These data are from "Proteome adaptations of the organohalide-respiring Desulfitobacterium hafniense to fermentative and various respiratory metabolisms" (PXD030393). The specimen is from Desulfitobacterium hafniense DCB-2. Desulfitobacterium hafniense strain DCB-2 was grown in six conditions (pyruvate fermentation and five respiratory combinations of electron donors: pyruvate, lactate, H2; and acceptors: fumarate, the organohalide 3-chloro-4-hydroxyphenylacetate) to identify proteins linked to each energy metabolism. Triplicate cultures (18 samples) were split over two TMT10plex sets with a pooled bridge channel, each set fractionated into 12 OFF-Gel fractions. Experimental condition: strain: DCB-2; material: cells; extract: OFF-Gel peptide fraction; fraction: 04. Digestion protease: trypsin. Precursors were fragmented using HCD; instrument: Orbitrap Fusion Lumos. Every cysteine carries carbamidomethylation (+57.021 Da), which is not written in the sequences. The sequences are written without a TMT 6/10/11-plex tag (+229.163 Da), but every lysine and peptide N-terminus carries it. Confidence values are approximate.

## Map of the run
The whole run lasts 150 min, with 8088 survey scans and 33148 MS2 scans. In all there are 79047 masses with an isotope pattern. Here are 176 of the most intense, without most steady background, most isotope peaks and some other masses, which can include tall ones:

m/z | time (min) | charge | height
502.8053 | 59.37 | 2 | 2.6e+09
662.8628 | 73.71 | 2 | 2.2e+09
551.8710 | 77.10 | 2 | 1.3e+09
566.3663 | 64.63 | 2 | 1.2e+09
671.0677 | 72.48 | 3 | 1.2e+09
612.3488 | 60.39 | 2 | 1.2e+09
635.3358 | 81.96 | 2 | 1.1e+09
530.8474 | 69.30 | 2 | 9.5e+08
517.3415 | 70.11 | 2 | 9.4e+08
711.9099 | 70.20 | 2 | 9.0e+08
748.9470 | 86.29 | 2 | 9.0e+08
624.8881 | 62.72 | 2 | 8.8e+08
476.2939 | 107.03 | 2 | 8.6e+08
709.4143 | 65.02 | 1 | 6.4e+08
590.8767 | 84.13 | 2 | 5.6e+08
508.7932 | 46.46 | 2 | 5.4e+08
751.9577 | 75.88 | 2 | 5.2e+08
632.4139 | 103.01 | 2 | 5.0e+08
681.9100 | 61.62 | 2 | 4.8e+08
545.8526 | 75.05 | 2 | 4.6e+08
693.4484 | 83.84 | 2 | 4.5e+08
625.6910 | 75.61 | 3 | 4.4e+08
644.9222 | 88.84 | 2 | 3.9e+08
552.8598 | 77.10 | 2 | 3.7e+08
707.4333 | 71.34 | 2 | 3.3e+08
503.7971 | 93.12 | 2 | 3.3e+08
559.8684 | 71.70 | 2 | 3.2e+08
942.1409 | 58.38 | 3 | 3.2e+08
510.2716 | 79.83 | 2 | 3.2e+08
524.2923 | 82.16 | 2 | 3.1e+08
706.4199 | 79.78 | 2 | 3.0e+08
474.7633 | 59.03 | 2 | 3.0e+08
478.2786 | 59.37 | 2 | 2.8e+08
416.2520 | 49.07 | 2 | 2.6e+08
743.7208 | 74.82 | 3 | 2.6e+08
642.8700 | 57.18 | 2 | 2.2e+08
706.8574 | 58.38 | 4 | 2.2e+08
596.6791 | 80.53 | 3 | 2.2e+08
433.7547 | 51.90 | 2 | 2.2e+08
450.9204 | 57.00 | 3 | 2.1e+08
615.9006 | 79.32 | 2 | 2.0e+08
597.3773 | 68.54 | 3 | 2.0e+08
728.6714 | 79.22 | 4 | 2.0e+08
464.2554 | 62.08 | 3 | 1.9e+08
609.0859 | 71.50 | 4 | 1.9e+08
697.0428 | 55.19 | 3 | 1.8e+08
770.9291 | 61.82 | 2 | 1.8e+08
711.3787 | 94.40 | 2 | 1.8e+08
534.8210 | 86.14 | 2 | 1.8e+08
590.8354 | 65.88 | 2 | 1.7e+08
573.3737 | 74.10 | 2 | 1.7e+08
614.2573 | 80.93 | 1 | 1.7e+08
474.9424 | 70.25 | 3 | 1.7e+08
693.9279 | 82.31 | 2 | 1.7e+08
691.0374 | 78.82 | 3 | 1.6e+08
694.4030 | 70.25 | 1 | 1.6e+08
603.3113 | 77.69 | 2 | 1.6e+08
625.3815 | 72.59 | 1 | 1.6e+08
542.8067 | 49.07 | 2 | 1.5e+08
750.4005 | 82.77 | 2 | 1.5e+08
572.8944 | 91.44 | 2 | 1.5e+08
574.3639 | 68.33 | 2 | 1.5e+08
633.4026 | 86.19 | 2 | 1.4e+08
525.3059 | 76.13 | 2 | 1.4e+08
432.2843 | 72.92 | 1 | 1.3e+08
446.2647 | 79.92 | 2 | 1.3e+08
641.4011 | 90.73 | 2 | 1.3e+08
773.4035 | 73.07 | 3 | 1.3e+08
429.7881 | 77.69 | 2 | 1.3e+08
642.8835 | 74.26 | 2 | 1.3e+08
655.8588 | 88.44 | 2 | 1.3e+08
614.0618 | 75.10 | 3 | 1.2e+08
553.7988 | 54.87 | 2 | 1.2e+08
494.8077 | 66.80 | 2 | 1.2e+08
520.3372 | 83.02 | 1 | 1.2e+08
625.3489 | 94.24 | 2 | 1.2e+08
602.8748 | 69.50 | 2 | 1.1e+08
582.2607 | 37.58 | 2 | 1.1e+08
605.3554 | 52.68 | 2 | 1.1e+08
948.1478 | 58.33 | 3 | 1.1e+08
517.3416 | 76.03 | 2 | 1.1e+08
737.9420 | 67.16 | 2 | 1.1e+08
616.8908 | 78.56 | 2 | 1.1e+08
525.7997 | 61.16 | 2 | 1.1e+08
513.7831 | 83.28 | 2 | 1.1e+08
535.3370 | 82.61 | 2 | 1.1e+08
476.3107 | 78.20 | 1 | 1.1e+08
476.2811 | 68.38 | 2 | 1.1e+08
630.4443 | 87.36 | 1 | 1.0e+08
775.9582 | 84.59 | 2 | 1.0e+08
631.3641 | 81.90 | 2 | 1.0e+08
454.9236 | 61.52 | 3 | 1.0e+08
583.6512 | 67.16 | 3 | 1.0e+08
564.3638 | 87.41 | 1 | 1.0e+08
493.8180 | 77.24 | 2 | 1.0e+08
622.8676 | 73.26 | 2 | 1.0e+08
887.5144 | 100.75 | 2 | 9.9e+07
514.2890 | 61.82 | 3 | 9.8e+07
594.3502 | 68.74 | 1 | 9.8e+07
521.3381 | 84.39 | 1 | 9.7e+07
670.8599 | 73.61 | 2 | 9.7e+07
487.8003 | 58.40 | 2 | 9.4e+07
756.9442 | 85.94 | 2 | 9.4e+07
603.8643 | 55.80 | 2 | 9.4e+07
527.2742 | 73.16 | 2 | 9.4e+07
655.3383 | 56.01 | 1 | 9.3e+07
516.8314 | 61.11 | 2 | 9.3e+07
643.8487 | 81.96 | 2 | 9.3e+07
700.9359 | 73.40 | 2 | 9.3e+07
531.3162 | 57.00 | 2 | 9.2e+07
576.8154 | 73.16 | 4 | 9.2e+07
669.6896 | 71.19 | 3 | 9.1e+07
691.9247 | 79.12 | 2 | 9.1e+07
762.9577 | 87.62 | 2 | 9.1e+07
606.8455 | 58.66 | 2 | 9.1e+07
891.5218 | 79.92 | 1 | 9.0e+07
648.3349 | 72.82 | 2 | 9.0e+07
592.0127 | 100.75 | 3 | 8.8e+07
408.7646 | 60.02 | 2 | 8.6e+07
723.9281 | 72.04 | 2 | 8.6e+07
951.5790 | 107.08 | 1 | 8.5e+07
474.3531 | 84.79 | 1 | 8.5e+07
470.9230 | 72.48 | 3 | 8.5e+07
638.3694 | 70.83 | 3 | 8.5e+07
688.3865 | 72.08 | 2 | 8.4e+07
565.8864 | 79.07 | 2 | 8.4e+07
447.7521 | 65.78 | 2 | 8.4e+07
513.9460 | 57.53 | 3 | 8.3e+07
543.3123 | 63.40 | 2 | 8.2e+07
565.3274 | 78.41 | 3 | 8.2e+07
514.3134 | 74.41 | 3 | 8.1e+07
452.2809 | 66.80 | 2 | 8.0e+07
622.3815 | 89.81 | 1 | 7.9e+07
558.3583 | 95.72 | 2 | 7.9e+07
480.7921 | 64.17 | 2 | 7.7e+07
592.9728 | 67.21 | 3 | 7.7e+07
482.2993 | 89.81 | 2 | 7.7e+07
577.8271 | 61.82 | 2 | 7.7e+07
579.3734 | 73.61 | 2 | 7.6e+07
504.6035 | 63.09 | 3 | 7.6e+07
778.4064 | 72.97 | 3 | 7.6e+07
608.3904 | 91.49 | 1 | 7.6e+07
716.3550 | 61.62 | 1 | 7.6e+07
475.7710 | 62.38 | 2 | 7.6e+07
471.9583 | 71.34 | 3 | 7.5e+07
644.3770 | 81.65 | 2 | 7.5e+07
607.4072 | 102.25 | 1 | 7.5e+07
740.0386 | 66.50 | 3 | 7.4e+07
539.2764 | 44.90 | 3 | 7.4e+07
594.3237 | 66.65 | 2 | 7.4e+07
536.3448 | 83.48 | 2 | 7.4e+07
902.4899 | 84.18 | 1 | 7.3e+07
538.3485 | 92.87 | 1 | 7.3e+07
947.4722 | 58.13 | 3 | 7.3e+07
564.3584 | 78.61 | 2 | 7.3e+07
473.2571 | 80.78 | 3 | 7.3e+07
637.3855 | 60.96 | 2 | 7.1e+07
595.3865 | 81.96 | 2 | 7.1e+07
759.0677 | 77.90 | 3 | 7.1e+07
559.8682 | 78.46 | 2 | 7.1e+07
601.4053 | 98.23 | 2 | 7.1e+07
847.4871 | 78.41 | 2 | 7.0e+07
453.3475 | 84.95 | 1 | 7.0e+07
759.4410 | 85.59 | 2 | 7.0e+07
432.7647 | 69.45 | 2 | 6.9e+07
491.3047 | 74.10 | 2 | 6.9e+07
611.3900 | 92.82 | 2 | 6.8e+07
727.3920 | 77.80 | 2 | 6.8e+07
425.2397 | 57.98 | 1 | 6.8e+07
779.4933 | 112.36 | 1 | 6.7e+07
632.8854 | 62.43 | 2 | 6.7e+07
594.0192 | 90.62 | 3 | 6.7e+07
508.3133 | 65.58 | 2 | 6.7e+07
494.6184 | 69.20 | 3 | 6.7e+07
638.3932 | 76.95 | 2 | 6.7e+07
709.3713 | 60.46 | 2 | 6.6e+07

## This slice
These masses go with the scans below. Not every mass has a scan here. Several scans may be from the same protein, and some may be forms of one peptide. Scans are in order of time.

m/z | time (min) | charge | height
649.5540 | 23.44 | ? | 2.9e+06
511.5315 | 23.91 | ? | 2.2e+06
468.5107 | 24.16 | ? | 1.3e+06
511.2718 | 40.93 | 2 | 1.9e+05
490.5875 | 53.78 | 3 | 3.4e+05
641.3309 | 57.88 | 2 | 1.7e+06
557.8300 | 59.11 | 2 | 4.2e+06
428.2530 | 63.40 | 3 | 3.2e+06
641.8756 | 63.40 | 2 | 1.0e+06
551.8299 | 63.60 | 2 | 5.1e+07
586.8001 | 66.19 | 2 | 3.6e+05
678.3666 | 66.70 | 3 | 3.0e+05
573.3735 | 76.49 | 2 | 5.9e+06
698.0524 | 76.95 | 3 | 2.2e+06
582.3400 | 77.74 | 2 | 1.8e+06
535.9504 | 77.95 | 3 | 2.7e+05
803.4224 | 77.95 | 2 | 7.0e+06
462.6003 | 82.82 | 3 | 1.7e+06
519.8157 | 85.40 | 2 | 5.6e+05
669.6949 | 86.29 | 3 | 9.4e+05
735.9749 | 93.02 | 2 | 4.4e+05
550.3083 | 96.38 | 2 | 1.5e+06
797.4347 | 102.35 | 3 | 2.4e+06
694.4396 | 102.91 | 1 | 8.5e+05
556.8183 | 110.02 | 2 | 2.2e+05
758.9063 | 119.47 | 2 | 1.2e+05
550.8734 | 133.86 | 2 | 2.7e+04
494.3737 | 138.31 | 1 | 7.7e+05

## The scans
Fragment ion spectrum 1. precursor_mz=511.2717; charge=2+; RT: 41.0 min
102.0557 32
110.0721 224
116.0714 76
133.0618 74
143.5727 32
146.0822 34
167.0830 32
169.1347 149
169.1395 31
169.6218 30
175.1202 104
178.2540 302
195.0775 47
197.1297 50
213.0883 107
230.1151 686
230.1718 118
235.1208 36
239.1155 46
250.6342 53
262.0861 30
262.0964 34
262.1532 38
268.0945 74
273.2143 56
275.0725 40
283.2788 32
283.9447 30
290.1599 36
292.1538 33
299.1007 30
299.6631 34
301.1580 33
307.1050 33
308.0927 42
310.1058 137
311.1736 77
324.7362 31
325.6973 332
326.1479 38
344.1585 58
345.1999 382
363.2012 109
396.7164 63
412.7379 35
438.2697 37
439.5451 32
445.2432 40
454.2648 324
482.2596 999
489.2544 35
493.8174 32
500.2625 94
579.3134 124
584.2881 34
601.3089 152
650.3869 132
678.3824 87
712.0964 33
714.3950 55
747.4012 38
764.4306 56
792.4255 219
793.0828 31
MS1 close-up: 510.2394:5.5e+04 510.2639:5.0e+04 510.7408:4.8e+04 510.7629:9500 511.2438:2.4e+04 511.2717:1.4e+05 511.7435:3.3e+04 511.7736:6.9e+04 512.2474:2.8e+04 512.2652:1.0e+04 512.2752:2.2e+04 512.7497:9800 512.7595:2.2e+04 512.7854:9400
Ion assignments:
y1 +N 133.0618
y2 +P 230.1151
y3 +N 344.1585
b1 +D 345.1999
b2 +H 482.2596
b3 +P 579.3134
b4 +V 678.3824
b5 +N 792.4255
b5^2 396.7164
b6^2 +P 445.2432
y2-17 213.0883
y3-18 326.1479
a2 454.2648
a4 650.3869
a5 764.4306
internal-PV-28 169.1347
internal-PV 197.1297
internal-HP 235.1208
internal-PVN 311.1736
immonium H 110.0721
whole tag 230.1718
Assignment: DHPVNPN (98%)
Protein: Ni/Fe-hydrogenase, b-type cytochrome subunit (Dhaf_2741, B8FWF5)

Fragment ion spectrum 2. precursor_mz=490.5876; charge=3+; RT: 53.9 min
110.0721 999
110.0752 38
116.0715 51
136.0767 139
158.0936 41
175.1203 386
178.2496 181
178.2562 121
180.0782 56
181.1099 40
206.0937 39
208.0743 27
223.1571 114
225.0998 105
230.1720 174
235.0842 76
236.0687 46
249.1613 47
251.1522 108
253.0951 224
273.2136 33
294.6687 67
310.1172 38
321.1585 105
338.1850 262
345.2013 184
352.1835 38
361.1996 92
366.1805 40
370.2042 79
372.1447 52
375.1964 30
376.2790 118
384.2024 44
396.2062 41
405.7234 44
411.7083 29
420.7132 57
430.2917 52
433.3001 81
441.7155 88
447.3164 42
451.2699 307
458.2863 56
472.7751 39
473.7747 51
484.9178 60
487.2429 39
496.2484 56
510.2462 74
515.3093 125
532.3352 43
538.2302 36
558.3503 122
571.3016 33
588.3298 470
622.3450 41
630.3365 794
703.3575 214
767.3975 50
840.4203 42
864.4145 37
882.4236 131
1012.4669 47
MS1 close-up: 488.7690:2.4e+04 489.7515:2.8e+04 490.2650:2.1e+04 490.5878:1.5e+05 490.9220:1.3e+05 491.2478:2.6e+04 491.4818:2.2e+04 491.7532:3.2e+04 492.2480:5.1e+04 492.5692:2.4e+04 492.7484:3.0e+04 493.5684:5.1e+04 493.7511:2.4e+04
Ion assignments:
y1 +R 175.1203
y2 +Y 338.1850
y3 +I 451.2699
y4 +H 588.3298
y4^2 294.6687
y5 +D 703.3575
y5^2 352.1835
y6 +H 840.4203
y6^2 420.7132
y8 +GD 1012.4669
b1 +D 345.2013
b2 +I 458.2863
b3 +G 515.3093
b4 +D 630.3365
b5 +H 767.3975
b5^2 384.2024
b6 +D 882.4236
b6^2 441.7155
b7^2 +H 510.2462
y1-17 158.0936
y2-17 321.1585
y4-17 571.3016
y6-18^2 411.7083
b5-18^2 375.1964
b6-18 864.4145
a2 430.2917
internal-HI-28 223.1571
internal-DH-28 225.0998
internal-HI 251.1522
internal-DH 253.0951
internal-GDH 310.1172
internal-DHI 366.1805
immonium H 110.0721
immonium Y 136.0767
whole tag 230.1720
Assignment: DIGDHDHIYR (99%)
Protein: Cytotoxic translational repressor (Dhaf_0323, B8G0X1)

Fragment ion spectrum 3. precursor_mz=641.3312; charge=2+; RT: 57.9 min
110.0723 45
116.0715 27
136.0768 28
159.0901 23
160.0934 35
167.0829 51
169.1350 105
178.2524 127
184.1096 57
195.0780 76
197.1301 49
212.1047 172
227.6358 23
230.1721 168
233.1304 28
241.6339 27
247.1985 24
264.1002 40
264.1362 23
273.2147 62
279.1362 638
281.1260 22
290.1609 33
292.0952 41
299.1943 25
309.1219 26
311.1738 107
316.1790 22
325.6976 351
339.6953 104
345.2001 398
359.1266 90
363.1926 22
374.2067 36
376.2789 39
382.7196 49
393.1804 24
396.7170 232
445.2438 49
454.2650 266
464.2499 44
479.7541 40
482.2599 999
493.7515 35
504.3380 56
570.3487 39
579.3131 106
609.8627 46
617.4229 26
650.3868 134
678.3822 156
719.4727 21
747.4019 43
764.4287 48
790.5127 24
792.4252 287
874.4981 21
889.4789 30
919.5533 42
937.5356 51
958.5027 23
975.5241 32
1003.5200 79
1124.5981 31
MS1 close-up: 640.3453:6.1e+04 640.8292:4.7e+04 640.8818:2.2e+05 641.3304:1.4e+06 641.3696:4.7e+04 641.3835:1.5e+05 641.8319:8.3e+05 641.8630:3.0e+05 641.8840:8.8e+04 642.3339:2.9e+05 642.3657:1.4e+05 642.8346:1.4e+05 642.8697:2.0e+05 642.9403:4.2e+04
Compared with scan 1, the neutral mass is about 260.12 Da heavier. Shared peaks include scan 1's b1, b2, b3, b4, b5, b5^2 and b6^2. Moved by the same mass: scan 1's y1 to 393.1804 (y3 here).
Ion assignments:
y2 +PY 279.1362
y3 +N 393.1804
b1 +D 345.2001
b2 +H 482.2599
b3 +P 579.3131
b4 +V 678.3822
b4^2 339.6953
b5 +N 792.4252
b5^2 396.7170
b6 +P 889.4789
b6^2 445.2438
b7 +N 1003.5200
b2-18 464.2499
b7-17^2 493.7515
a2 454.2650
a4 650.3868
a5 764.4287
a7 975.5241
internal-PV-28 169.1350
internal-NP-28 184.1096
internal-PV 197.1301
internal-NP 212.1047
internal-PVN 311.1738
immonium H 110.0723
immonium Y 136.0768
whole tag 230.1721
Assignment: DHPVNPNPY (99%)
Protein: Ni/Fe-hydrogenase, b-type cytochrome subunit (Dhaf_2741, B8FWF5)

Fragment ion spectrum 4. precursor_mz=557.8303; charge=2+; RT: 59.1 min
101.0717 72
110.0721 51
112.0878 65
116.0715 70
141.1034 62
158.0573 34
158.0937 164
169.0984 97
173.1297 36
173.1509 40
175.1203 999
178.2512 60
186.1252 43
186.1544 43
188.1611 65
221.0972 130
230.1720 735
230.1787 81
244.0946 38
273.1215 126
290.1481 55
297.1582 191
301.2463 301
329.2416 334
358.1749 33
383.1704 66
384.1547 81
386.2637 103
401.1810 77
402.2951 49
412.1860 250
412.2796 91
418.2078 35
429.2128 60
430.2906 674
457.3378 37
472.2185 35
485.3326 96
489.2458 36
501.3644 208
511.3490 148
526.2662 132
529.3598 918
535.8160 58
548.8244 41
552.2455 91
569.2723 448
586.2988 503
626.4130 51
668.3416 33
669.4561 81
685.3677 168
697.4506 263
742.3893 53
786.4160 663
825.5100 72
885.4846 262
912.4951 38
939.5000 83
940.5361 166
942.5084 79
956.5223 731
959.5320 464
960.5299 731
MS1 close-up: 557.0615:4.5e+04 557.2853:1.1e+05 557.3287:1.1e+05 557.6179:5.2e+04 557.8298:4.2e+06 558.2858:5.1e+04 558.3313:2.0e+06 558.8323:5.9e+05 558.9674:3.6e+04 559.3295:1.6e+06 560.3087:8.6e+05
Ion assignments:
y1 +R 175.1203
y2 +D 290.1481
y3 +Q 418.2078
y4 +A 489.2458
y5 +P 586.2988
y6 +V 685.3677
y7 +T 786.4160
b1 +V 329.2416
b2 +T 430.2906
b3 +V 529.3598
b4 +P 626.4130
b5 +A 697.4506
b6 +Q 825.5100
b7 +D 940.5361
y1-17 158.0937
y2-17 273.1215
y3-17 401.1810
y4-17 472.2185
y5-17 569.2723
y6-17 668.3416
b2-18 412.2796
b3-18 511.3490
a1 301.2463
a2 402.2951
a3 501.3644
a5 669.4561
parent-18^2 548.8244
internal-PA-28 141.1034
internal-PA 169.0984
internal-QD 244.0946
internal-PAQ 297.1582
internal-PAQD 412.1860
immonium Q 101.0717
immonium R-17 112.0878
whole tag 230.1720
Assignment: VTVPAQDR (99%)
Protein: Malate dehydrogenase (Oxaloacetate-decarboxylating) (NADP(+)) (Dhaf_3085, B8G047)

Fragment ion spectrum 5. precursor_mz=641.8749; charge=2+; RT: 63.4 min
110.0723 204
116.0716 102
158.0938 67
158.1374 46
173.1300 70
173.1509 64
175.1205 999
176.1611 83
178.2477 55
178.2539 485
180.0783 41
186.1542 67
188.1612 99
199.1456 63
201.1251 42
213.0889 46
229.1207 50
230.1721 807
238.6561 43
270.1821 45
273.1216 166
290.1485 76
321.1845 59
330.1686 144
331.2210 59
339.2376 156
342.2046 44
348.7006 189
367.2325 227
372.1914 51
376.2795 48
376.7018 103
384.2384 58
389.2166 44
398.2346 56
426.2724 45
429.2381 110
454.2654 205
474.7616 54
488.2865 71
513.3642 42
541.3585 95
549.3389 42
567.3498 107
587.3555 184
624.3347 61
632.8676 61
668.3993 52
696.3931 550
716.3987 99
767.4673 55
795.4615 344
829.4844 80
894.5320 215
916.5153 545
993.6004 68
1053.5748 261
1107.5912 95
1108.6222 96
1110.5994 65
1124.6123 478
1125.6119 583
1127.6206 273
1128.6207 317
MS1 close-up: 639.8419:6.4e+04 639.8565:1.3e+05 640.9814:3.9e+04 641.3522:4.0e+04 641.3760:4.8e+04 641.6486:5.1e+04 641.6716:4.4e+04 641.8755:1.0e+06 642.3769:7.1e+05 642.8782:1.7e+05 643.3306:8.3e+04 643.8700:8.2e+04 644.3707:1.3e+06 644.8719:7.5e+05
Ion assignments:
y1 +R 175.1205
y2 +D 290.1485
y3 +V 389.2166
y4 +V 488.2865
y5 +V 587.3555
y6 +E 716.3987
y7 +I 829.4844
y8 +S 916.5153
b1 +H 367.2325
b2 +S 454.2654
b3 +I 567.3498
b4 +E 696.3931
b4^2 348.7006
b5 +V 795.4615
b5^2 398.2346
b6 +V 894.5320
b7 +V 993.6004
b8 +D 1108.6222
y1-17 158.0938
y2-17 273.1216
y3-17 372.1914
b3-18 549.3389
a1 339.2376
a2 426.2724
a4 668.3993
a5 767.4673
parent-18^2 632.8676
internal-SI-28 173.1300
internal-VV 199.1456
internal-SI 201.1251
internal-EV 229.1207
internal-SIE 330.1686
internal-IEV 342.2046
internal-SIEV 429.2381
immonium H 110.0723
whole tag 230.1721
Assignment: HSIEVVVDR (99%)
Protein: UvrABC system protein A (uvrA, B8FYX7)

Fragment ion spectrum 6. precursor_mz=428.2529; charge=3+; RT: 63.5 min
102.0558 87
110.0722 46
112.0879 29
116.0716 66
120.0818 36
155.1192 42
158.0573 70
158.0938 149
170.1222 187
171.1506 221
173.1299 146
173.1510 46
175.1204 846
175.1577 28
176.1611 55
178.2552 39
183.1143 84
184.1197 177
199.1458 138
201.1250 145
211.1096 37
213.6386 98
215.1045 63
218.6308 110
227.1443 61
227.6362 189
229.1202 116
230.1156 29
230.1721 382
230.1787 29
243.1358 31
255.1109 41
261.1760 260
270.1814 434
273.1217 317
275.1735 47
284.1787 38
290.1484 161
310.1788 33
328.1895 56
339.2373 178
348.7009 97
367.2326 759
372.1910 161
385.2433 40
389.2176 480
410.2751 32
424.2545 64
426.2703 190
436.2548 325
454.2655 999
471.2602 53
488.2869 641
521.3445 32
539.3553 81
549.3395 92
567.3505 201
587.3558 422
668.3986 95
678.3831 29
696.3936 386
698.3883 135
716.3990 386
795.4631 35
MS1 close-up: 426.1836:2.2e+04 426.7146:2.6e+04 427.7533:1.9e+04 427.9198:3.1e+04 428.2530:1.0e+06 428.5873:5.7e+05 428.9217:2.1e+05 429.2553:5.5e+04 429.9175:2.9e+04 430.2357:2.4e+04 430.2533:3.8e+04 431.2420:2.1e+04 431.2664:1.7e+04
The same neutral mass as scan 5, at another charge and at about the same time. Recurring here: scan 5's b4^2, b5, y1, y2, y3, y4, y5 and y6.
Ion assignments:
y1 +R 175.1204
y2 +D 290.1484
y3 +V 389.2176
y4 +V 488.2869
y5 +V 587.3558
y6 +E 716.3990
b1 +H 367.2326
b1^2 184.1197
b2 +S 454.2655
b2^2 227.6362
b3 +I 567.3505
b3^2 284.1787
b4 +E 696.3936
b4^2 348.7009
b5 +V 795.4631
y1-17 158.0938
y2-17 273.1217
y3-17 372.1910
y4-17 471.2602
y6-18 698.3883
b2-18 436.2548
b2-18^2 218.6308
b3-18 549.3395
b3-18^2 275.1735
b4-18 678.3831
a1 339.2373
a2 426.2703
a3 539.3553
a4 668.3986
internal-VV-28 171.1506
internal-SI-28 173.1299
internal-SI-18 183.1143
internal-VV 199.1458
internal-SI 201.1250
internal-EV-18 211.1096
internal-VD 215.1045
internal-EV 229.1202
internal-IE 243.1358
internal-EVV-18 310.1788
internal-EVV 328.1895
immonium E 102.0558
immonium H 110.0722
immonium R-17 112.0879
whole tag 230.1721
Assignment: HSIEVVVDR (99%)
Protein: UvrABC system protein A (uvrA, B8FYX7)

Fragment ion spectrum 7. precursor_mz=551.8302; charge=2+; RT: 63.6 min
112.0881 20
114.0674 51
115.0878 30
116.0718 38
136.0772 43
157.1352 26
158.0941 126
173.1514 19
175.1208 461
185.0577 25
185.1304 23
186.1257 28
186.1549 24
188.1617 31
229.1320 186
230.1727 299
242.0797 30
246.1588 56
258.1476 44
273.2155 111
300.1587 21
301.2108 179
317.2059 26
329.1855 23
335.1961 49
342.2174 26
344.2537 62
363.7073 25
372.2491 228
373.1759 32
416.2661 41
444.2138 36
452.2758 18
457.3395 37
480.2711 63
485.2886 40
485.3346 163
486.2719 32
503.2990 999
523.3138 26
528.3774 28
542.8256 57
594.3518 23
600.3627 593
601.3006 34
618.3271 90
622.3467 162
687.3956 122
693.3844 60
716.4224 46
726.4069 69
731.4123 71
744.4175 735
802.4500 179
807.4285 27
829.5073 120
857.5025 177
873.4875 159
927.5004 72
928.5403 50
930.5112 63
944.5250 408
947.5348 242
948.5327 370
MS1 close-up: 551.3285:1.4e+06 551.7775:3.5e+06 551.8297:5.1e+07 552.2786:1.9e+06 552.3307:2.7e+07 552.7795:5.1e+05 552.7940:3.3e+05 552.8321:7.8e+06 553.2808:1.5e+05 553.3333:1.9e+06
Ion assignments:
y1 +R 175.1208
y2 +A 246.1588
y4 +GI 416.2661
y5 +S 503.2990
y6 +D 618.3271
y7 +I 731.4123
y8 +A 802.4500
b1 +A 301.2108
b2 +A 372.2491
b3 +I 485.3346
b4 +D 600.3627
b5 +S 687.3956
b6 +G 744.4175
b7 +I 857.5025
b8 +A 928.5403
y1-17 158.0941
y2-17 229.1320
y3-17 342.2174
y5-18 485.2886
y5-17 486.2719
y6-17 601.3006
b6-18 726.4069
a1 273.2155
a2 344.2537
a3 457.3395
a6 716.4224
a7 829.5073
parent-18^2 542.8256
internal-AI-28 157.1352
internal-AI 185.1304
internal-SGI 258.1476
internal-AID 300.1587
internal-SGIA 329.1855
internal-IDSG 373.1759
immonium R-17 112.0881
whole tag 230.1727
Assignment: AAIDSGIAR (99%)
Protein: Malate dehydrogenase (Oxaloacetate-decarboxylating) (NADP(+)) (Dhaf_3085, B8G047)

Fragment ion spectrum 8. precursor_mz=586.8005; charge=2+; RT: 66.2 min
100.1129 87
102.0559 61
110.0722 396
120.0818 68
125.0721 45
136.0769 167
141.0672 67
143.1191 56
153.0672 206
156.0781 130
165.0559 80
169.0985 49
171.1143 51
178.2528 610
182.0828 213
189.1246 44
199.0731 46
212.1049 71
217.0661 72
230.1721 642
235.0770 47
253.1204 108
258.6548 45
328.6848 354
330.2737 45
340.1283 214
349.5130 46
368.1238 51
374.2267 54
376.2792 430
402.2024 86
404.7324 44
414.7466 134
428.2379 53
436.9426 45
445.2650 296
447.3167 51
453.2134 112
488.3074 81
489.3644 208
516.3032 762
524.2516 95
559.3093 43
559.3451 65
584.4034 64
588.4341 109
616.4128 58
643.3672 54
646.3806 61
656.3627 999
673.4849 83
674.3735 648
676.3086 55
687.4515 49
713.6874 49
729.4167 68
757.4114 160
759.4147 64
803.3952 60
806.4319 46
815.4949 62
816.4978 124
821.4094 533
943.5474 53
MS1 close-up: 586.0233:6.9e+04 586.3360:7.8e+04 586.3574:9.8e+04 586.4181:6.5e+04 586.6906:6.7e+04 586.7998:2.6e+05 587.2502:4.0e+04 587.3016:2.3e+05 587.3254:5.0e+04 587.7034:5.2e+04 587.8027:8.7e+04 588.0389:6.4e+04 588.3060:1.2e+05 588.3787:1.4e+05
Ion assignments:
y1 +Y 182.0828
y2 +A 253.1204
b2 +GS 374.2267
b3 +A 445.2650
b4 +A 516.3032
b6 +AS 674.3735
b7 +M[Oxidation] 821.4094
b6-18 656.3627
b7-64 757.4114
b7-18 803.3952
a4 488.3074
a6 646.3806
immonium Y 136.0769
whole tag 230.1721
Assignment: GSAAASM[Oxidation]VAY (99%)
Protein: DNA polymerase III subunit alpha (Dhaf_2410, B8FTK4)

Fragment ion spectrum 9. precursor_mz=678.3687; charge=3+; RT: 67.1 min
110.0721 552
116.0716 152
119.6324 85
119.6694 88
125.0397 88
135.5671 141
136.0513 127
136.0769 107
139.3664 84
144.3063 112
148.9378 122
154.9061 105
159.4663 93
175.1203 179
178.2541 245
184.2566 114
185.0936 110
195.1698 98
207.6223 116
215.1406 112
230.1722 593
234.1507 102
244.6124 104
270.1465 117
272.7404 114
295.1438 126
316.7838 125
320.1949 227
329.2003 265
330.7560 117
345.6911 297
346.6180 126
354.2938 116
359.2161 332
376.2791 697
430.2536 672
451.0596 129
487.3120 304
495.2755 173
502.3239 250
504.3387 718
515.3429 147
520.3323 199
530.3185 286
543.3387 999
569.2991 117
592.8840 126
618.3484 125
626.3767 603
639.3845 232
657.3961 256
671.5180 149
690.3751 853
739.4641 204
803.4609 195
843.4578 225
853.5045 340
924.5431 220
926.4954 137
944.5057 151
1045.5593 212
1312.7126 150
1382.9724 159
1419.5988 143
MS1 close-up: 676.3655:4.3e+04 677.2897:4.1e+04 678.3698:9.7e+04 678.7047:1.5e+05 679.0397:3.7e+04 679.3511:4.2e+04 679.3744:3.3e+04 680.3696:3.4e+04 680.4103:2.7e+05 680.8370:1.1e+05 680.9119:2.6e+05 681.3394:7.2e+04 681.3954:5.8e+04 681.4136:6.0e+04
Ion assignments:
y1 +K 376.2791
y2 +Q 504.3387
y3 +H[Oxidation] 657.3961
y3^2 329.2003
y5 +GE 843.4578
y6 +T 944.5057
y7 +T 1045.5593
b1 +E 359.2161
b2 +A 430.2536
b3 +I 543.3387
b4 +M[Oxidation] 690.3751
b5 +L 803.4609
y2-17 487.3120
y3-18 639.3845
y6-18 926.4954
b4-64 626.3767
b5-64 739.4641
b6-64 853.5045
b7-64 924.5431
b11-64 1312.7126
a3 515.3429
immonium H 110.0721
whole tag 230.1722
Assignment: EAIM[Oxidation]LNATTGEH[Oxidation]QK (75%)
Protein: Uncharacterized protein (Dhaf_0992, B8FYG5), if the peptide is right

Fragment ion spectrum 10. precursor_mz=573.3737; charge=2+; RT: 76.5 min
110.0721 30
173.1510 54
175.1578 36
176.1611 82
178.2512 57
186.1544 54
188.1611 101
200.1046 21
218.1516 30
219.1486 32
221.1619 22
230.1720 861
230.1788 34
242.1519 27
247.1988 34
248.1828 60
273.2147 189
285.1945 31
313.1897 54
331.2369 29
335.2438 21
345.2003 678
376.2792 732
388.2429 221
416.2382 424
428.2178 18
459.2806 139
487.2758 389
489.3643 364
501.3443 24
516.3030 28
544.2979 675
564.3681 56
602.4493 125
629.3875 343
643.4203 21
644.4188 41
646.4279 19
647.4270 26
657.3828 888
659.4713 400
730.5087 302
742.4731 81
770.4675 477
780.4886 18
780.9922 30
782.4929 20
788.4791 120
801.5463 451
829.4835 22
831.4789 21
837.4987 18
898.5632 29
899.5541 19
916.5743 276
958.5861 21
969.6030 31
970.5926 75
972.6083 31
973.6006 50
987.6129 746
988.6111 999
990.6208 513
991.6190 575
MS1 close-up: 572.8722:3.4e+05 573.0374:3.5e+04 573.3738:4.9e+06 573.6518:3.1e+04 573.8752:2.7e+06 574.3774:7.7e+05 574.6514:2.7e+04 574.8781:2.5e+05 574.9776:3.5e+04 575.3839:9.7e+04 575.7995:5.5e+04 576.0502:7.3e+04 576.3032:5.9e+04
Ion assignments:
y1 +K 376.2792
y2 +I 489.3643
y3 +L 602.4493
y4 +G 659.4713
y5 +A 730.5087
y6 +A 801.5463
b1 +D 345.2003
b2 +A 416.2382
b3 +A 487.2758
b4 +G 544.2979
b5 +L 657.3828
b6 +I 770.4675
a2 388.2429
a3 459.2806
a4 516.3030
a5 629.3875
a6 742.4731
parent-18^2 564.3681
internal-AAG 200.1046
internal-AGL 242.1519
internal-AAGL 313.1897
whole tag 230.1720
Assignment: DAAGLIK (99%)
Protein: Uncharacterized protein (Dhaf_0992, B8FYG5)

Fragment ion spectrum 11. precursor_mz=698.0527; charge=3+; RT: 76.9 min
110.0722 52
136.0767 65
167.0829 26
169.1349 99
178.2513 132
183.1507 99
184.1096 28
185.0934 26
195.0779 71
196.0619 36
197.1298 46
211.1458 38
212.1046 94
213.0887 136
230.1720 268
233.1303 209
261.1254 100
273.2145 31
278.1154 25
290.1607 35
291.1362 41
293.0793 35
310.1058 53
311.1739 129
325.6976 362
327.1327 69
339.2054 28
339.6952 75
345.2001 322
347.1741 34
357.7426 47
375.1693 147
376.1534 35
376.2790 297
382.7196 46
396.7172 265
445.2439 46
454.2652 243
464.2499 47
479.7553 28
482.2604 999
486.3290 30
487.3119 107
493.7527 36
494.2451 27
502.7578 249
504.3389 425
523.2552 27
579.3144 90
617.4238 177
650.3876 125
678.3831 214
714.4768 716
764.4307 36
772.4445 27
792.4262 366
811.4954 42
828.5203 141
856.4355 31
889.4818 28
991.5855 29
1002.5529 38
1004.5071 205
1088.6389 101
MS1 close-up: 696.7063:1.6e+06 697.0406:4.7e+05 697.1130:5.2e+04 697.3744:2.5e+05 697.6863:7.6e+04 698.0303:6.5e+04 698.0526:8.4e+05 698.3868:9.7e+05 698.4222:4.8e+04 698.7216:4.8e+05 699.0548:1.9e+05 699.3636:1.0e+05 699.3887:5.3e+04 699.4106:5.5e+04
Compared with scan 3, this peptide measures about 810.49 Da heavier. Shared peaks include that scan's b2, b3, b4, b4^2, b5, b5^2, b6 and b6^2.
Ion assignments:
y1 +K 376.2790
y2 +Q 504.3389
y3 +L 617.4238
y4 +P 714.4768
y4^2 357.7426
y5 +N 828.5203
y6 +Y 991.5855
y7 +P 1088.6389
b1 +D 345.2001
b2 +H 482.2604
b3 +P 579.3144
b3^2 290.1607
b4 +V 678.3831
b4^2 339.6952
b5 +N 792.4262
b5^2 396.7172
b6 +P 889.4818
b6^2 445.2439
b7 +N[Deamidated] 1004.5071
b7^2 502.7578
y2-18 486.3290
y2-17 487.3119
y5-17 811.4954
b2-18 464.2499
b7-18^2 493.7527
b7-17^2 494.2451
a2 454.2652
a4 650.3876
a5 764.4307
internal-PV-28 169.1349
internal-PL-28 183.1507
internal-NP-28 184.1096
internal-PN[Deamidated]-28 185.0934
internal-PV 197.1298
internal-PL 211.1458
internal-NP 212.1046
internal-PN[Deamidated] 213.0887
internal-PY-28 233.1303
internal-PY 261.1254
internal-YN 278.1154
internal-PVN 311.1739
internal-NPN[Deamidated] 327.1327
internal-PLQ 339.2054
internal-PYN 375.1693
internal-N[Deamidated]PY 376.1534
internal-PVNPN[Deamidated] 523.2552
immonium H 110.0722
immonium Y 136.0767
whole tag 230.1720
Assignment: DHPVNPN[Deamidated]PYNPLQK (99%)
Protein: Ni/Fe-hydrogenase, b-type cytochrome subunit (Dhaf_2741, B8FWF5)

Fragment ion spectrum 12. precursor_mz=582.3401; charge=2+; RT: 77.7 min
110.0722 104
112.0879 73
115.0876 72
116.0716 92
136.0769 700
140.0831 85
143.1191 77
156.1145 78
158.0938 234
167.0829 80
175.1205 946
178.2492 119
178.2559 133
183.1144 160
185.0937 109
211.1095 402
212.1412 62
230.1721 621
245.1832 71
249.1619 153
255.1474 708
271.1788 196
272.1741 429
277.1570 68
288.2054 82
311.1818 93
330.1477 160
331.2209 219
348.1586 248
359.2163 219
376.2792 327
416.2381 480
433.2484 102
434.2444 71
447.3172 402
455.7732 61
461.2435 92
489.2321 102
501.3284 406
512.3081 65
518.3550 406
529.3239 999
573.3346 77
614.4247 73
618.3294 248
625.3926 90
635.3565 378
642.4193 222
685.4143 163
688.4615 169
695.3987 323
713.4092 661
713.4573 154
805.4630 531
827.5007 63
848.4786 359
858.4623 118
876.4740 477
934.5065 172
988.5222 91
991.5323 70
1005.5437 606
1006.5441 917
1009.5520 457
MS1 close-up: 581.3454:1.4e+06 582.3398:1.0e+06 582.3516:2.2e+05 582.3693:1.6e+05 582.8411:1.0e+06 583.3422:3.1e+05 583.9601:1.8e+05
Ion assignments:
y1 +R 175.1205
y2 +I 288.2054
y5 +PSY 635.3565
y7 +GL 805.4630
b1 +E 359.2163
b2 +G 416.2381
b3 +L 529.3239
b5 +PS 713.4092
b6 +Y 876.4740
y1-17 158.0938
y2-17 271.1788
y3-17 434.2444
y5-17 618.3294
b5-18 695.3987
b6-18 858.4623
a1 331.2209
a3 501.3284
a5 685.4143
a6 848.4786
parent-18^2 573.3346
internal-PS-18 167.0829
internal-PS 185.0937
internal-YI-28 249.1619
internal-YI 277.1570
internal-PSY-18 330.1477
internal-PSY 348.1586
internal-LPSY 461.2435
immonium R-17 112.0879
immonium Y 136.0769
whole tag 230.1721
Assignment: EGLPSYIR (99%)
Protein: Uncharacterized protein (Dhaf_0992, B8FYG5)

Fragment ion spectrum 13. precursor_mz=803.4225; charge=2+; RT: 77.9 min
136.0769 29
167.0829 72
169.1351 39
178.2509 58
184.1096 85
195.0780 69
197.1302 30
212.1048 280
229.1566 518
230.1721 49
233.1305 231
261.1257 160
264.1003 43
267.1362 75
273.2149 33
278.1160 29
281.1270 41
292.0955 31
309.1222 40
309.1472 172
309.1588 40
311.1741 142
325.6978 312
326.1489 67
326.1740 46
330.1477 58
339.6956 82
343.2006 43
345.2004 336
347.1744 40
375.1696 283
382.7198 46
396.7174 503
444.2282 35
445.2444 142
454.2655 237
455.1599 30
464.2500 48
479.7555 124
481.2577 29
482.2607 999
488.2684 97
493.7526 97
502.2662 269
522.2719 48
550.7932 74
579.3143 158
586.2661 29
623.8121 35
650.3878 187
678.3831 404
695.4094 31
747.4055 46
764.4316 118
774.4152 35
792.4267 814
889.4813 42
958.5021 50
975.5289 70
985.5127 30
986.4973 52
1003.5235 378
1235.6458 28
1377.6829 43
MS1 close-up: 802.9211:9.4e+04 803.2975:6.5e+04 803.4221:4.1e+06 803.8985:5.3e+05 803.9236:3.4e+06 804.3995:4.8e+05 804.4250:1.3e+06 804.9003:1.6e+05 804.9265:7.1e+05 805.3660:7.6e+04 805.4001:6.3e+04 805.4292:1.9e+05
Relative to scan 3, this peptide measures about 324.18 Da heavier. The peaks in common include that scan's b1, b2, b3, b4, b5, b6, b6^2 and b7.
Ion assignments:
y2 +PL 229.1566
y3 +N 343.2006
b1 +D 345.2004
b2 +H 482.2607
b3 +P 579.3143
b4 +V 678.3831
b5 +N 792.4267
b6 +P 889.4813
b6^2 445.2444
b7 +N 1003.5235
b7^2 502.2662
b8^2 +P 550.7932
b10 +YN 1377.6829
y3-17 326.1740
b2-18 464.2500
b5-18 774.4152
b7-18 985.5127
b7-17 986.4973
b7-17^2 493.7526
b9-17^2 623.8121
a2 454.2655
a4 650.3878
a5 764.4316
a7 975.5289
internal-PV-28 169.1351
internal-NP-28 184.1096
internal-PV 197.1302
internal-NP 212.1048
internal-PY-28 233.1305
internal-PY 261.1257
internal-YN 278.1160
internal-PNP 309.1588
internal-PVN 311.1741
internal-NPN 326.1489
internal-NPY 375.1696
internal-PVNPN 522.2719
internal-PNPYN 586.2661
immonium Y 136.0769
whole tag 230.1721
Assignment: DHPVNPNPYNPL (99%)
Protein: Ni/Fe-hydrogenase, b-type cytochrome subunit (Dhaf_2741, B8FWF5)

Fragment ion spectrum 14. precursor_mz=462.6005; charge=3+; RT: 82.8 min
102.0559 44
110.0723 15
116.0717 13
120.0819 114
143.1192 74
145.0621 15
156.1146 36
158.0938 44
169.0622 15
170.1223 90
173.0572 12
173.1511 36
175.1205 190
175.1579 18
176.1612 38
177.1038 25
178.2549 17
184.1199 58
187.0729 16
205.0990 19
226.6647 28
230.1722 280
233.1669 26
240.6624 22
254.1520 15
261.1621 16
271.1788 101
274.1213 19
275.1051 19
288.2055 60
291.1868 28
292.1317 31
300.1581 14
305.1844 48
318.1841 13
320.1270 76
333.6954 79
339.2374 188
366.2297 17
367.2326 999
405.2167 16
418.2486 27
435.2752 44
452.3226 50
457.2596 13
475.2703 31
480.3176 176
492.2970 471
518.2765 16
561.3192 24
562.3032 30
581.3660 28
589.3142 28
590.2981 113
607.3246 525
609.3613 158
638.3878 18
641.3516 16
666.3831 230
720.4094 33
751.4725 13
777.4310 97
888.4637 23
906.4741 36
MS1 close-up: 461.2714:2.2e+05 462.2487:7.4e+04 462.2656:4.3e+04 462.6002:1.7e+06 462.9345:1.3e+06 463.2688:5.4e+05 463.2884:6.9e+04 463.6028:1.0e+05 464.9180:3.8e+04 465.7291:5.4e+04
Ion assignments:
y1 +R 175.1205
y2 +L 288.2055
y3 +F 435.2752
y4 +G 492.2970
y5 +N[Deamidated] 607.3246
y6 +I 720.4094
y7 +G 777.4310
y8 +E 906.4741
b1 +H 367.2326
b1^2 184.1199
b2 +I 480.3176
b2^2 240.6624
b3 +E 609.3613
b3^2 305.1844
b4 +G 666.3831
b4^2 333.6954
y1-17 158.0938
y2-17 271.1788
y3-17 418.2486
y4-17 475.2703
y5-17 590.2981
y8-18 888.4637
a1 339.2374
a2 452.3226
a3 581.3660
a4 638.3878
internal-N[Deamidated]G-28 145.0621
internal-EG-18 169.0622
internal-N[Deamidated]G 173.0572
internal-GF-28 177.1038
internal-EG 187.0729
internal-GF 205.0990
internal-FL-28 233.1669
internal-FL 261.1621
internal-IEG 300.1581
internal-GFL 318.1841
internal-N[Deamidated]GF 320.1270
immonium E 102.0559
immonium H 110.0723
immonium F 120.0819
whole tag 230.1722
Assignment: HIEGIN[Deamidated]GFLR (99%)
Protein: Peptidase C14, ICE, catalytic subunit p20, active site (Dhaf_4147, B8FTR3)

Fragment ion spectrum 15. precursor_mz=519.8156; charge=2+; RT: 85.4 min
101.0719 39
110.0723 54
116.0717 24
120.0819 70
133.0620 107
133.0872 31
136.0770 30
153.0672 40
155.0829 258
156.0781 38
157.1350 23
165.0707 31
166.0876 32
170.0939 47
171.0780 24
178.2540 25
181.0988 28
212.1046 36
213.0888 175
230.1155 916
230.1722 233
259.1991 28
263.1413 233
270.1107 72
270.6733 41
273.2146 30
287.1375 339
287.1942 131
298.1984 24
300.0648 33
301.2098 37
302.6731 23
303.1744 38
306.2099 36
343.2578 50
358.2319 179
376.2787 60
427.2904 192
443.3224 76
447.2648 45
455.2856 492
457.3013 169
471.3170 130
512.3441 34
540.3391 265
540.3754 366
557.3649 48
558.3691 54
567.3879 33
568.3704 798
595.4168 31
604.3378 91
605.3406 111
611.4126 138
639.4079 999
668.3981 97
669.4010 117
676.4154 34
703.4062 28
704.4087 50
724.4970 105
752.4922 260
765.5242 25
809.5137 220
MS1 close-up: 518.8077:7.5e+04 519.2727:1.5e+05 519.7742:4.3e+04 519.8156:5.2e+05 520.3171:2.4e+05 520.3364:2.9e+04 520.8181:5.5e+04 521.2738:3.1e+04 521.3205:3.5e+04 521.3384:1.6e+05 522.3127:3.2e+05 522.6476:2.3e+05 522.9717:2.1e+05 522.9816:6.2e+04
Ion assignments:
y1 +N 133.0620
y2 +P 230.1155
y3 +G 287.1375
b1 +G 287.1942
b3 +PA 455.2856
b4 +I 568.3704
b5 +A 639.4079
b6 +L 752.4922
b7 +G 809.5137
y2-18 212.1046
y2-17 213.0888
y3-17 270.1107
a1 259.1991
a3 427.2904
a4 540.3754
a5 611.4126
a6 724.4970
internal-GP 155.0829
whole tag 230.1722
Assignment: GPAIALGPN (99%)
Protein: Peptidase M42 family protein (Dhaf_2768, B8FX73)

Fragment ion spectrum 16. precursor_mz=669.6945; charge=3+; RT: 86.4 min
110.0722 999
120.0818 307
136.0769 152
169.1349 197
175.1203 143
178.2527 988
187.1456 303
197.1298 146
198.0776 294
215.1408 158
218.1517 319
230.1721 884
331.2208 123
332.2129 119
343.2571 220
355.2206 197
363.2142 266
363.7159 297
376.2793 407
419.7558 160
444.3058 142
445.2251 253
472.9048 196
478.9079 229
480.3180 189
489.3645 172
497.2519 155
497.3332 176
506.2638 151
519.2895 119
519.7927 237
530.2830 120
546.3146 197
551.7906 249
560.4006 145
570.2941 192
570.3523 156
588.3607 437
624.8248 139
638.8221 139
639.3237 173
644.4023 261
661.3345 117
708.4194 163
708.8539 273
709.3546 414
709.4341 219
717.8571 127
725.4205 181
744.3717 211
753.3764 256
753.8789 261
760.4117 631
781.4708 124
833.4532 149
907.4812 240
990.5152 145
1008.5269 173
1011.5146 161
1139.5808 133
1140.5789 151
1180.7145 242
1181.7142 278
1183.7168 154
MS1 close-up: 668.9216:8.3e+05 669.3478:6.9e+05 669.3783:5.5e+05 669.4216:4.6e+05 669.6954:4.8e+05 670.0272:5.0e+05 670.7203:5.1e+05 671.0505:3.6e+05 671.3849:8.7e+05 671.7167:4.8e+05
Ion assignments:
b3 +GPI 497.3332
b4 +F 644.4023
b5 +H 781.4708
b7 +DD 1011.5146
b7^2 506.2638
b8 +Q 1139.5808
b8^2 570.2941
b9^2 +H 638.8221
b11^2 +GT 717.8571
b12^2 +A 753.3764
b7-18^2 497.2519
b11-18^2 708.8539
b12-18^2 744.3717
immonium H 110.0722
immonium F 120.0818
whole tag 230.1721
b9^2 M+1 639.3237
b11-18^2 M+1 709.3546
b12^2 M+1 753.8789
b8 M+1 1140.5789
Assignment: GPIFHDDQHGTAVVTLA (99%)
Protein: Malate dehydrogenase (Oxaloacetate-decarboxylating) (NADP(+)) (Dhaf_3085, B8G047)

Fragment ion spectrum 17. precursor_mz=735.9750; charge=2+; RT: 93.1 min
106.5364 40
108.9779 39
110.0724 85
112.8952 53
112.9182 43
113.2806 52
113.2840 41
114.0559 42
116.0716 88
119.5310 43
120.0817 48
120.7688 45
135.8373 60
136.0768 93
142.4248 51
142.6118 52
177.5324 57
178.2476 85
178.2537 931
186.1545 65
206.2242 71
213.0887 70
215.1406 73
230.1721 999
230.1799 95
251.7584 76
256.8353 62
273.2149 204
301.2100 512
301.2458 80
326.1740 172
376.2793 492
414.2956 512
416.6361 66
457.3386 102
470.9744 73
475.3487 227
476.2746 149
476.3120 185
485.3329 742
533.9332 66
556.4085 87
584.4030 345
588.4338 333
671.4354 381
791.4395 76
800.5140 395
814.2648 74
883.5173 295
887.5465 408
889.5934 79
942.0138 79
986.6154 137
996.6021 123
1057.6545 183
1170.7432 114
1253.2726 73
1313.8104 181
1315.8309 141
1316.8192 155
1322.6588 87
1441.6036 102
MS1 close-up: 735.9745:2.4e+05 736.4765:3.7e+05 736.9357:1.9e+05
Ion assignments:
y1 +K 376.2793
y2 +V 475.3487
y3 +L 588.4338
y5 +PD 800.5140
y6 +S 887.5465
y7 +V 986.6154
y8 +A 1057.6545
y9 +L 1170.7432
b1 +A 301.2100
b2 +L 414.2956
b3 +A 485.3329
b4 +V 584.4030
b5 +S 671.4354
b7 +PD 883.5173
b8 +L 996.6021
a1 273.2149
a3 457.3386
a4 556.4085
internal-PD 213.0887
internal-PDL 326.1740
whole tag 230.1721
Assignment: ALAVSPDLVK (99%)
Protein: DNA polymerase III subunit alpha (Dhaf_2410, B8FTK4)

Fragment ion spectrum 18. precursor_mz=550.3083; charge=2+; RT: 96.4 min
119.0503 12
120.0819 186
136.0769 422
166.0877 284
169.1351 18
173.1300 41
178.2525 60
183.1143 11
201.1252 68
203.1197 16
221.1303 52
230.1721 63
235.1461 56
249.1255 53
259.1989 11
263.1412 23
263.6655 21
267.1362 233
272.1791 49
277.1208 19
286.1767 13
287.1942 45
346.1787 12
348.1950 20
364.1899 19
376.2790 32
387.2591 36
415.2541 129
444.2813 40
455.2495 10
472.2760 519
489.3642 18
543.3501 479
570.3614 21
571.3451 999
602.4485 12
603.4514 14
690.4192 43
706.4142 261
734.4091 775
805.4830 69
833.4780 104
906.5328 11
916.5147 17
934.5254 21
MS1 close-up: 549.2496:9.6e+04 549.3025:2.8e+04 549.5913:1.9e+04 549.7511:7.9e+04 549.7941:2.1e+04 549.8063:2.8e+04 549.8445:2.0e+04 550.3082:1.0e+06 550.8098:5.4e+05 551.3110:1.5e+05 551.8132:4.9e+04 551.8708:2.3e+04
Ion assignments:
y1 +F 166.0877
y2 +T 267.1362
b1 +G 287.1942
b2 +Q 415.2541
b3 +G 472.2760
b4 +V 571.3451
b5 +Y 734.4091
b6 +V 833.4780
b7 +T 934.5254
y2-18 249.1255
y3-18 348.1950
b3-17 455.2495
b7-18 916.5147
a1 259.1989
a2 387.2591
a3 444.2813
a4 543.3501
a5 706.4142
a6 805.4830
a7 906.5328
internal-VT-28 173.1300
internal-VT-18 183.1143
internal-VT 201.1252
internal-VY-28 235.1461
internal-VY 263.1412
internal-YVT-18 346.1787
internal-YVT 364.1899
immonium F 120.0819
immonium Y 136.0769
whole tag 230.1721
Assignment: GQGVYVTF (99%)
Protein: Cof-like hydrolase (Dhaf_4730, B8FYX3)

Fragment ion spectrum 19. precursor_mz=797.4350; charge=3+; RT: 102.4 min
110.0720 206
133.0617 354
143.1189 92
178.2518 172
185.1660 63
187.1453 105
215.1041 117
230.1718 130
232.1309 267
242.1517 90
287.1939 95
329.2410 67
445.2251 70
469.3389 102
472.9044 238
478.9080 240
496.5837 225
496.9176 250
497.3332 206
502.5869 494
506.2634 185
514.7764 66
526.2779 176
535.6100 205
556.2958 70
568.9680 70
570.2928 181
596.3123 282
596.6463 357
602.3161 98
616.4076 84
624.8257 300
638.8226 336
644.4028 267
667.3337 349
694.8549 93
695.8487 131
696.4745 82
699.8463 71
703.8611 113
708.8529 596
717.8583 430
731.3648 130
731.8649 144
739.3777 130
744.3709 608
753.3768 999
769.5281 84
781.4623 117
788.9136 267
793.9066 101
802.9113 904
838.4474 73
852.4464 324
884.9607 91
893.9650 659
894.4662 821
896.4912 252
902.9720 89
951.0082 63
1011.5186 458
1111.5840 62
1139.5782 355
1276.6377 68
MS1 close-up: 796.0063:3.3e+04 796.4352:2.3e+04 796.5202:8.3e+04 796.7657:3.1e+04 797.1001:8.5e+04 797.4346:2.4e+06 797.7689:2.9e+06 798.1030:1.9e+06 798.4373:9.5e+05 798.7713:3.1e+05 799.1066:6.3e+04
Compared with scan 16, the neutral mass is about 383.22 Da heavier. Shared peaks include that scan's b5, b7, b7^2, b8, b8^2, b9^2, b11^2 and b12^2.
Ion assignments:
y1 +N 133.0617
y2 +V 232.1309
b1 +G 287.1939
b3 +PI 497.3332
b4 +F 644.4028
b5 +H 781.4623
b6 +D 896.4912
b7 +D 1011.5186
b7^2 506.2634
b8 +Q 1139.5782
b8^2 570.2928
b9 +H 1276.6377
b9^2 638.8226
b10^2 +G 667.3337
b11^2 +T 717.8583
b12^2 +A 753.3768
b13^2 +V 802.9113
b14^2 +V 852.4464
b15^2 +T 902.9720
y2-17 215.1041
b11-18^2 708.8529
b12-18^2 744.3709
b13-18^2 793.9066
b15-18^2 893.9650
b16-17^2 951.0082
a3 469.3389
a4 616.4076
a8 1111.5840
internal-LAG 242.1517
immonium H 110.0720
whole tag 230.1718
b15-18^2 M+1 894.4662
Assignment: GPIFHDDQHGTAVVTLAGLVN (99%)
Protein: Malate dehydrogenase (Oxaloacetate-decarboxylating) (NADP(+)) (Dhaf_3085, B8G047)

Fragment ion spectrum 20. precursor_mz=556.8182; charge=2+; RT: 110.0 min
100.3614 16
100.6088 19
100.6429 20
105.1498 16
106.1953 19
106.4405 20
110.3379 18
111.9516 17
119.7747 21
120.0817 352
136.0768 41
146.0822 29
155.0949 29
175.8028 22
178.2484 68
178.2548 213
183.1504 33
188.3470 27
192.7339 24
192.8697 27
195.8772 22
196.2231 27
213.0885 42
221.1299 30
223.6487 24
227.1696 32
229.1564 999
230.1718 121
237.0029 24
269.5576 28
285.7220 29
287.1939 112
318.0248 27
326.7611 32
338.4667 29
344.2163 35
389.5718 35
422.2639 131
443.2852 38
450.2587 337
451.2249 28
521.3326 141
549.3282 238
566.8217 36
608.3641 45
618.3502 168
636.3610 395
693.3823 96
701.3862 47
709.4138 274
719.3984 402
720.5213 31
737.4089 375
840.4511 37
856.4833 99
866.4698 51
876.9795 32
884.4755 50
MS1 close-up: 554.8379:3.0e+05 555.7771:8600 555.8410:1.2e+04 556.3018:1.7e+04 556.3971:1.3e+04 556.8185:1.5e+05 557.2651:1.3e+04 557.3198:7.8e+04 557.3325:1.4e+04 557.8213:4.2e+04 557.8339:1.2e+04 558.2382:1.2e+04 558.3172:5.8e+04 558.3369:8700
Ion assignments:
y2 +PL 229.1564
b1 +G 287.1939
b2 +Y 450.2587
b3 +V 549.3282
b4 +S 636.3610
b5 +T 737.4089
b6 +F 884.4755
b4-18 618.3502
b5-18 719.3984
b6-18 866.4698
a2 422.2639
a3 521.3326
a4 608.3641
a5 709.4138
a6 856.4833
internal-YVST 451.2249
immonium F 120.0817
immonium Y 136.0768
whole tag 230.1718
Assignment: GYVSTFPL (98%)
Protein: Uncharacterized protein (Dhaf_0992, B8FYG5)

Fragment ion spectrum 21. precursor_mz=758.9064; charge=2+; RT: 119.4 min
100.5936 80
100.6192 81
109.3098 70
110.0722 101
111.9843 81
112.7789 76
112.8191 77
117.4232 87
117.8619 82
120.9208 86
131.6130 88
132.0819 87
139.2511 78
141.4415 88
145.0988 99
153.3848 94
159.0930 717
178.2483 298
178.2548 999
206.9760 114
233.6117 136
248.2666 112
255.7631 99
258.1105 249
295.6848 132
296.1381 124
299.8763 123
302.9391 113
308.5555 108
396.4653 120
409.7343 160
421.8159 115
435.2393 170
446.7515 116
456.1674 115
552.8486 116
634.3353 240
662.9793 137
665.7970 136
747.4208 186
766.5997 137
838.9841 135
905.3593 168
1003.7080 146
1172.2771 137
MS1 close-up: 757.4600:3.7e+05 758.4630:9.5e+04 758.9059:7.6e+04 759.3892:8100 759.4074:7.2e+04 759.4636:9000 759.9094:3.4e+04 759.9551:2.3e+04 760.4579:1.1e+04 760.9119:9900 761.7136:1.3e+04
Ion assignments: -
Assignment: no peptide assigned

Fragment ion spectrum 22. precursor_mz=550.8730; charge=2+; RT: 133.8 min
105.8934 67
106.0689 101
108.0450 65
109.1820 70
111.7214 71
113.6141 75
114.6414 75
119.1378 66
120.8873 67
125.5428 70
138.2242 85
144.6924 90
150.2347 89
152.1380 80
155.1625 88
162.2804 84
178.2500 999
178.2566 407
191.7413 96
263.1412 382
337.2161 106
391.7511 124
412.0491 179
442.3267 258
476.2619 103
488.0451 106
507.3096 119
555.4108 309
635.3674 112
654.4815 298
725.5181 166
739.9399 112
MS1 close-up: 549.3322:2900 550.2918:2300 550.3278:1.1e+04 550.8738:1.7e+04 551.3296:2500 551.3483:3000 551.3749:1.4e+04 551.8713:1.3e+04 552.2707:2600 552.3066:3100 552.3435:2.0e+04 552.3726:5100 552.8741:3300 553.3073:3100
Ion assignments:
y2 +PF 263.1412
b2 +VL 442.3267
b3 +L 555.4108
b4 +V 654.4815
b5 +A 725.5181
Assignment: VLLVAIPF (98%)
Protein: Tfp pilus assembly protein ATPase PilM-like protein (Dhaf_3549, B8FQA6)

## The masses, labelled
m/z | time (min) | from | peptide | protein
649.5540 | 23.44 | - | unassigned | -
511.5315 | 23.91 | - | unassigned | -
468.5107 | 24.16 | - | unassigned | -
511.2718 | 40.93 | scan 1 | DHPVNPN | Ni/Fe-hydrogenase, b-type cytochrome subunit (B8FWF5)
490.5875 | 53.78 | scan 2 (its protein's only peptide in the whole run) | DIGDHDHIYR | Cytotoxic translational repressor (B8G0X1) (rests on one peptide)
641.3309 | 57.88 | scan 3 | DHPVNPNPY | Ni/Fe-hydrogenase, b-type cytochrome subunit (B8FWF5)
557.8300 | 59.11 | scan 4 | VTVPAQDR | Malate dehydrogenase (Oxaloacetate-decarboxylating) (NADP(+)) (B8G047)
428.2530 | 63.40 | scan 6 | HSIEVVVDR | uvrA
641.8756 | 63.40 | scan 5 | HSIEVVVDR | uvrA
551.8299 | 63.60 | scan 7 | AAIDSGIAR | Malate dehydrogenase (Oxaloacetate-decarboxylating) (NADP(+)) (B8G047)
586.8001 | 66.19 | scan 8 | GSAAASM[Oxidation]VAY | DNA polymerase III subunit alpha (B8FTK4)
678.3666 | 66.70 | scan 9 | EAIM[Oxidation]LNATTGEH[Oxidation]QK (uncertain) | Uncharacterized protein (B8FYG5), if the peptide is right
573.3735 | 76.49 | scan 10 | DAAGLIK | Uncharacterized protein (B8FYG5)
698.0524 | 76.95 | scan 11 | DHPVNPN[Deamidated]PYNPLQK | Ni/Fe-hydrogenase, b-type cytochrome subunit (B8FWF5)
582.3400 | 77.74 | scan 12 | EGLPSYIR | Uncharacterized protein (B8FYG5)
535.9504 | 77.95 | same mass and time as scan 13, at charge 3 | DHPVNPNPYNPL | Ni/Fe-hydrogenase, b-type cytochrome subunit (B8FWF5)
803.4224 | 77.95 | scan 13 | DHPVNPNPYNPL | Ni/Fe-hydrogenase, b-type cytochrome subunit (B8FWF5)
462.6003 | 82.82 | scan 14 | HIEGIN[Deamidated]GFLR | Peptidase C14, ICE, catalytic subunit p20, active site (B8FTR3)
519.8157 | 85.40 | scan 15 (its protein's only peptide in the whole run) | GPAIALGPN | Peptidase M42 family protein (B8FX73) (rests on one peptide)
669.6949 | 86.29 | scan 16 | GPIFHDDQHGTAVVTLA | Malate dehydrogenase (Oxaloacetate-decarboxylating) (NADP(+)) (B8G047)
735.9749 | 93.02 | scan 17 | ALAVSPDLVK | DNA polymerase III subunit alpha (B8FTK4)
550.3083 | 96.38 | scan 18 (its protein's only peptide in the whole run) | GQGVYVTF | Cof-like hydrolase (B8FYX3) (rests on one peptide)
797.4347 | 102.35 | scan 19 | GPIFHDDQHGTAVVTLAGLVN | Malate dehydrogenase (Oxaloacetate-decarboxylating) (NADP(+)) (B8G047)
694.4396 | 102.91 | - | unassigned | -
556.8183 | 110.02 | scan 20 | GYVSTFPL | Uncharacterized protein (B8FYG5)
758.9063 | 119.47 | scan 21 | unassigned | -
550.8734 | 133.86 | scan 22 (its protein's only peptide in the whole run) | VLLVAIPF | Tfp pilus assembly protein ATPase PilM-like protein (B8FQA6) (rests on one peptide)
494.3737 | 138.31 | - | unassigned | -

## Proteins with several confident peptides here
- Scans 1, 3, 11 and 13: 4 peptides of Ni/Fe-hydrogenase, b-type cytochrome subunit (Dhaf_2741, B8FWF5). These scans cover residues 100-113 of its 207 residues.
- Scans 4, 7, 16 and 19: 4 peptides of Malate dehydrogenase (Oxaloacetate-decarboxylating) (NADP(+)) (Dhaf_3085, B8G047). These scans cover residues 26-33, 159-179 and 389-397 of its 418 residues.
- Scans 8 and 17: 2 peptides of DNA polymerase III subunit alpha (Dhaf_2410, B8FTK4). These scans cover residues 358-367 and 469-478 of its 1190 residues.
- Scans 10, 12 and 20: 3 peptides of Uncharacterized protein (Dhaf_0992, B8FYG5). These scans cover residues 183-190, 391-398 and 414-420 of its 533 residues. Scan 9 may belong here too.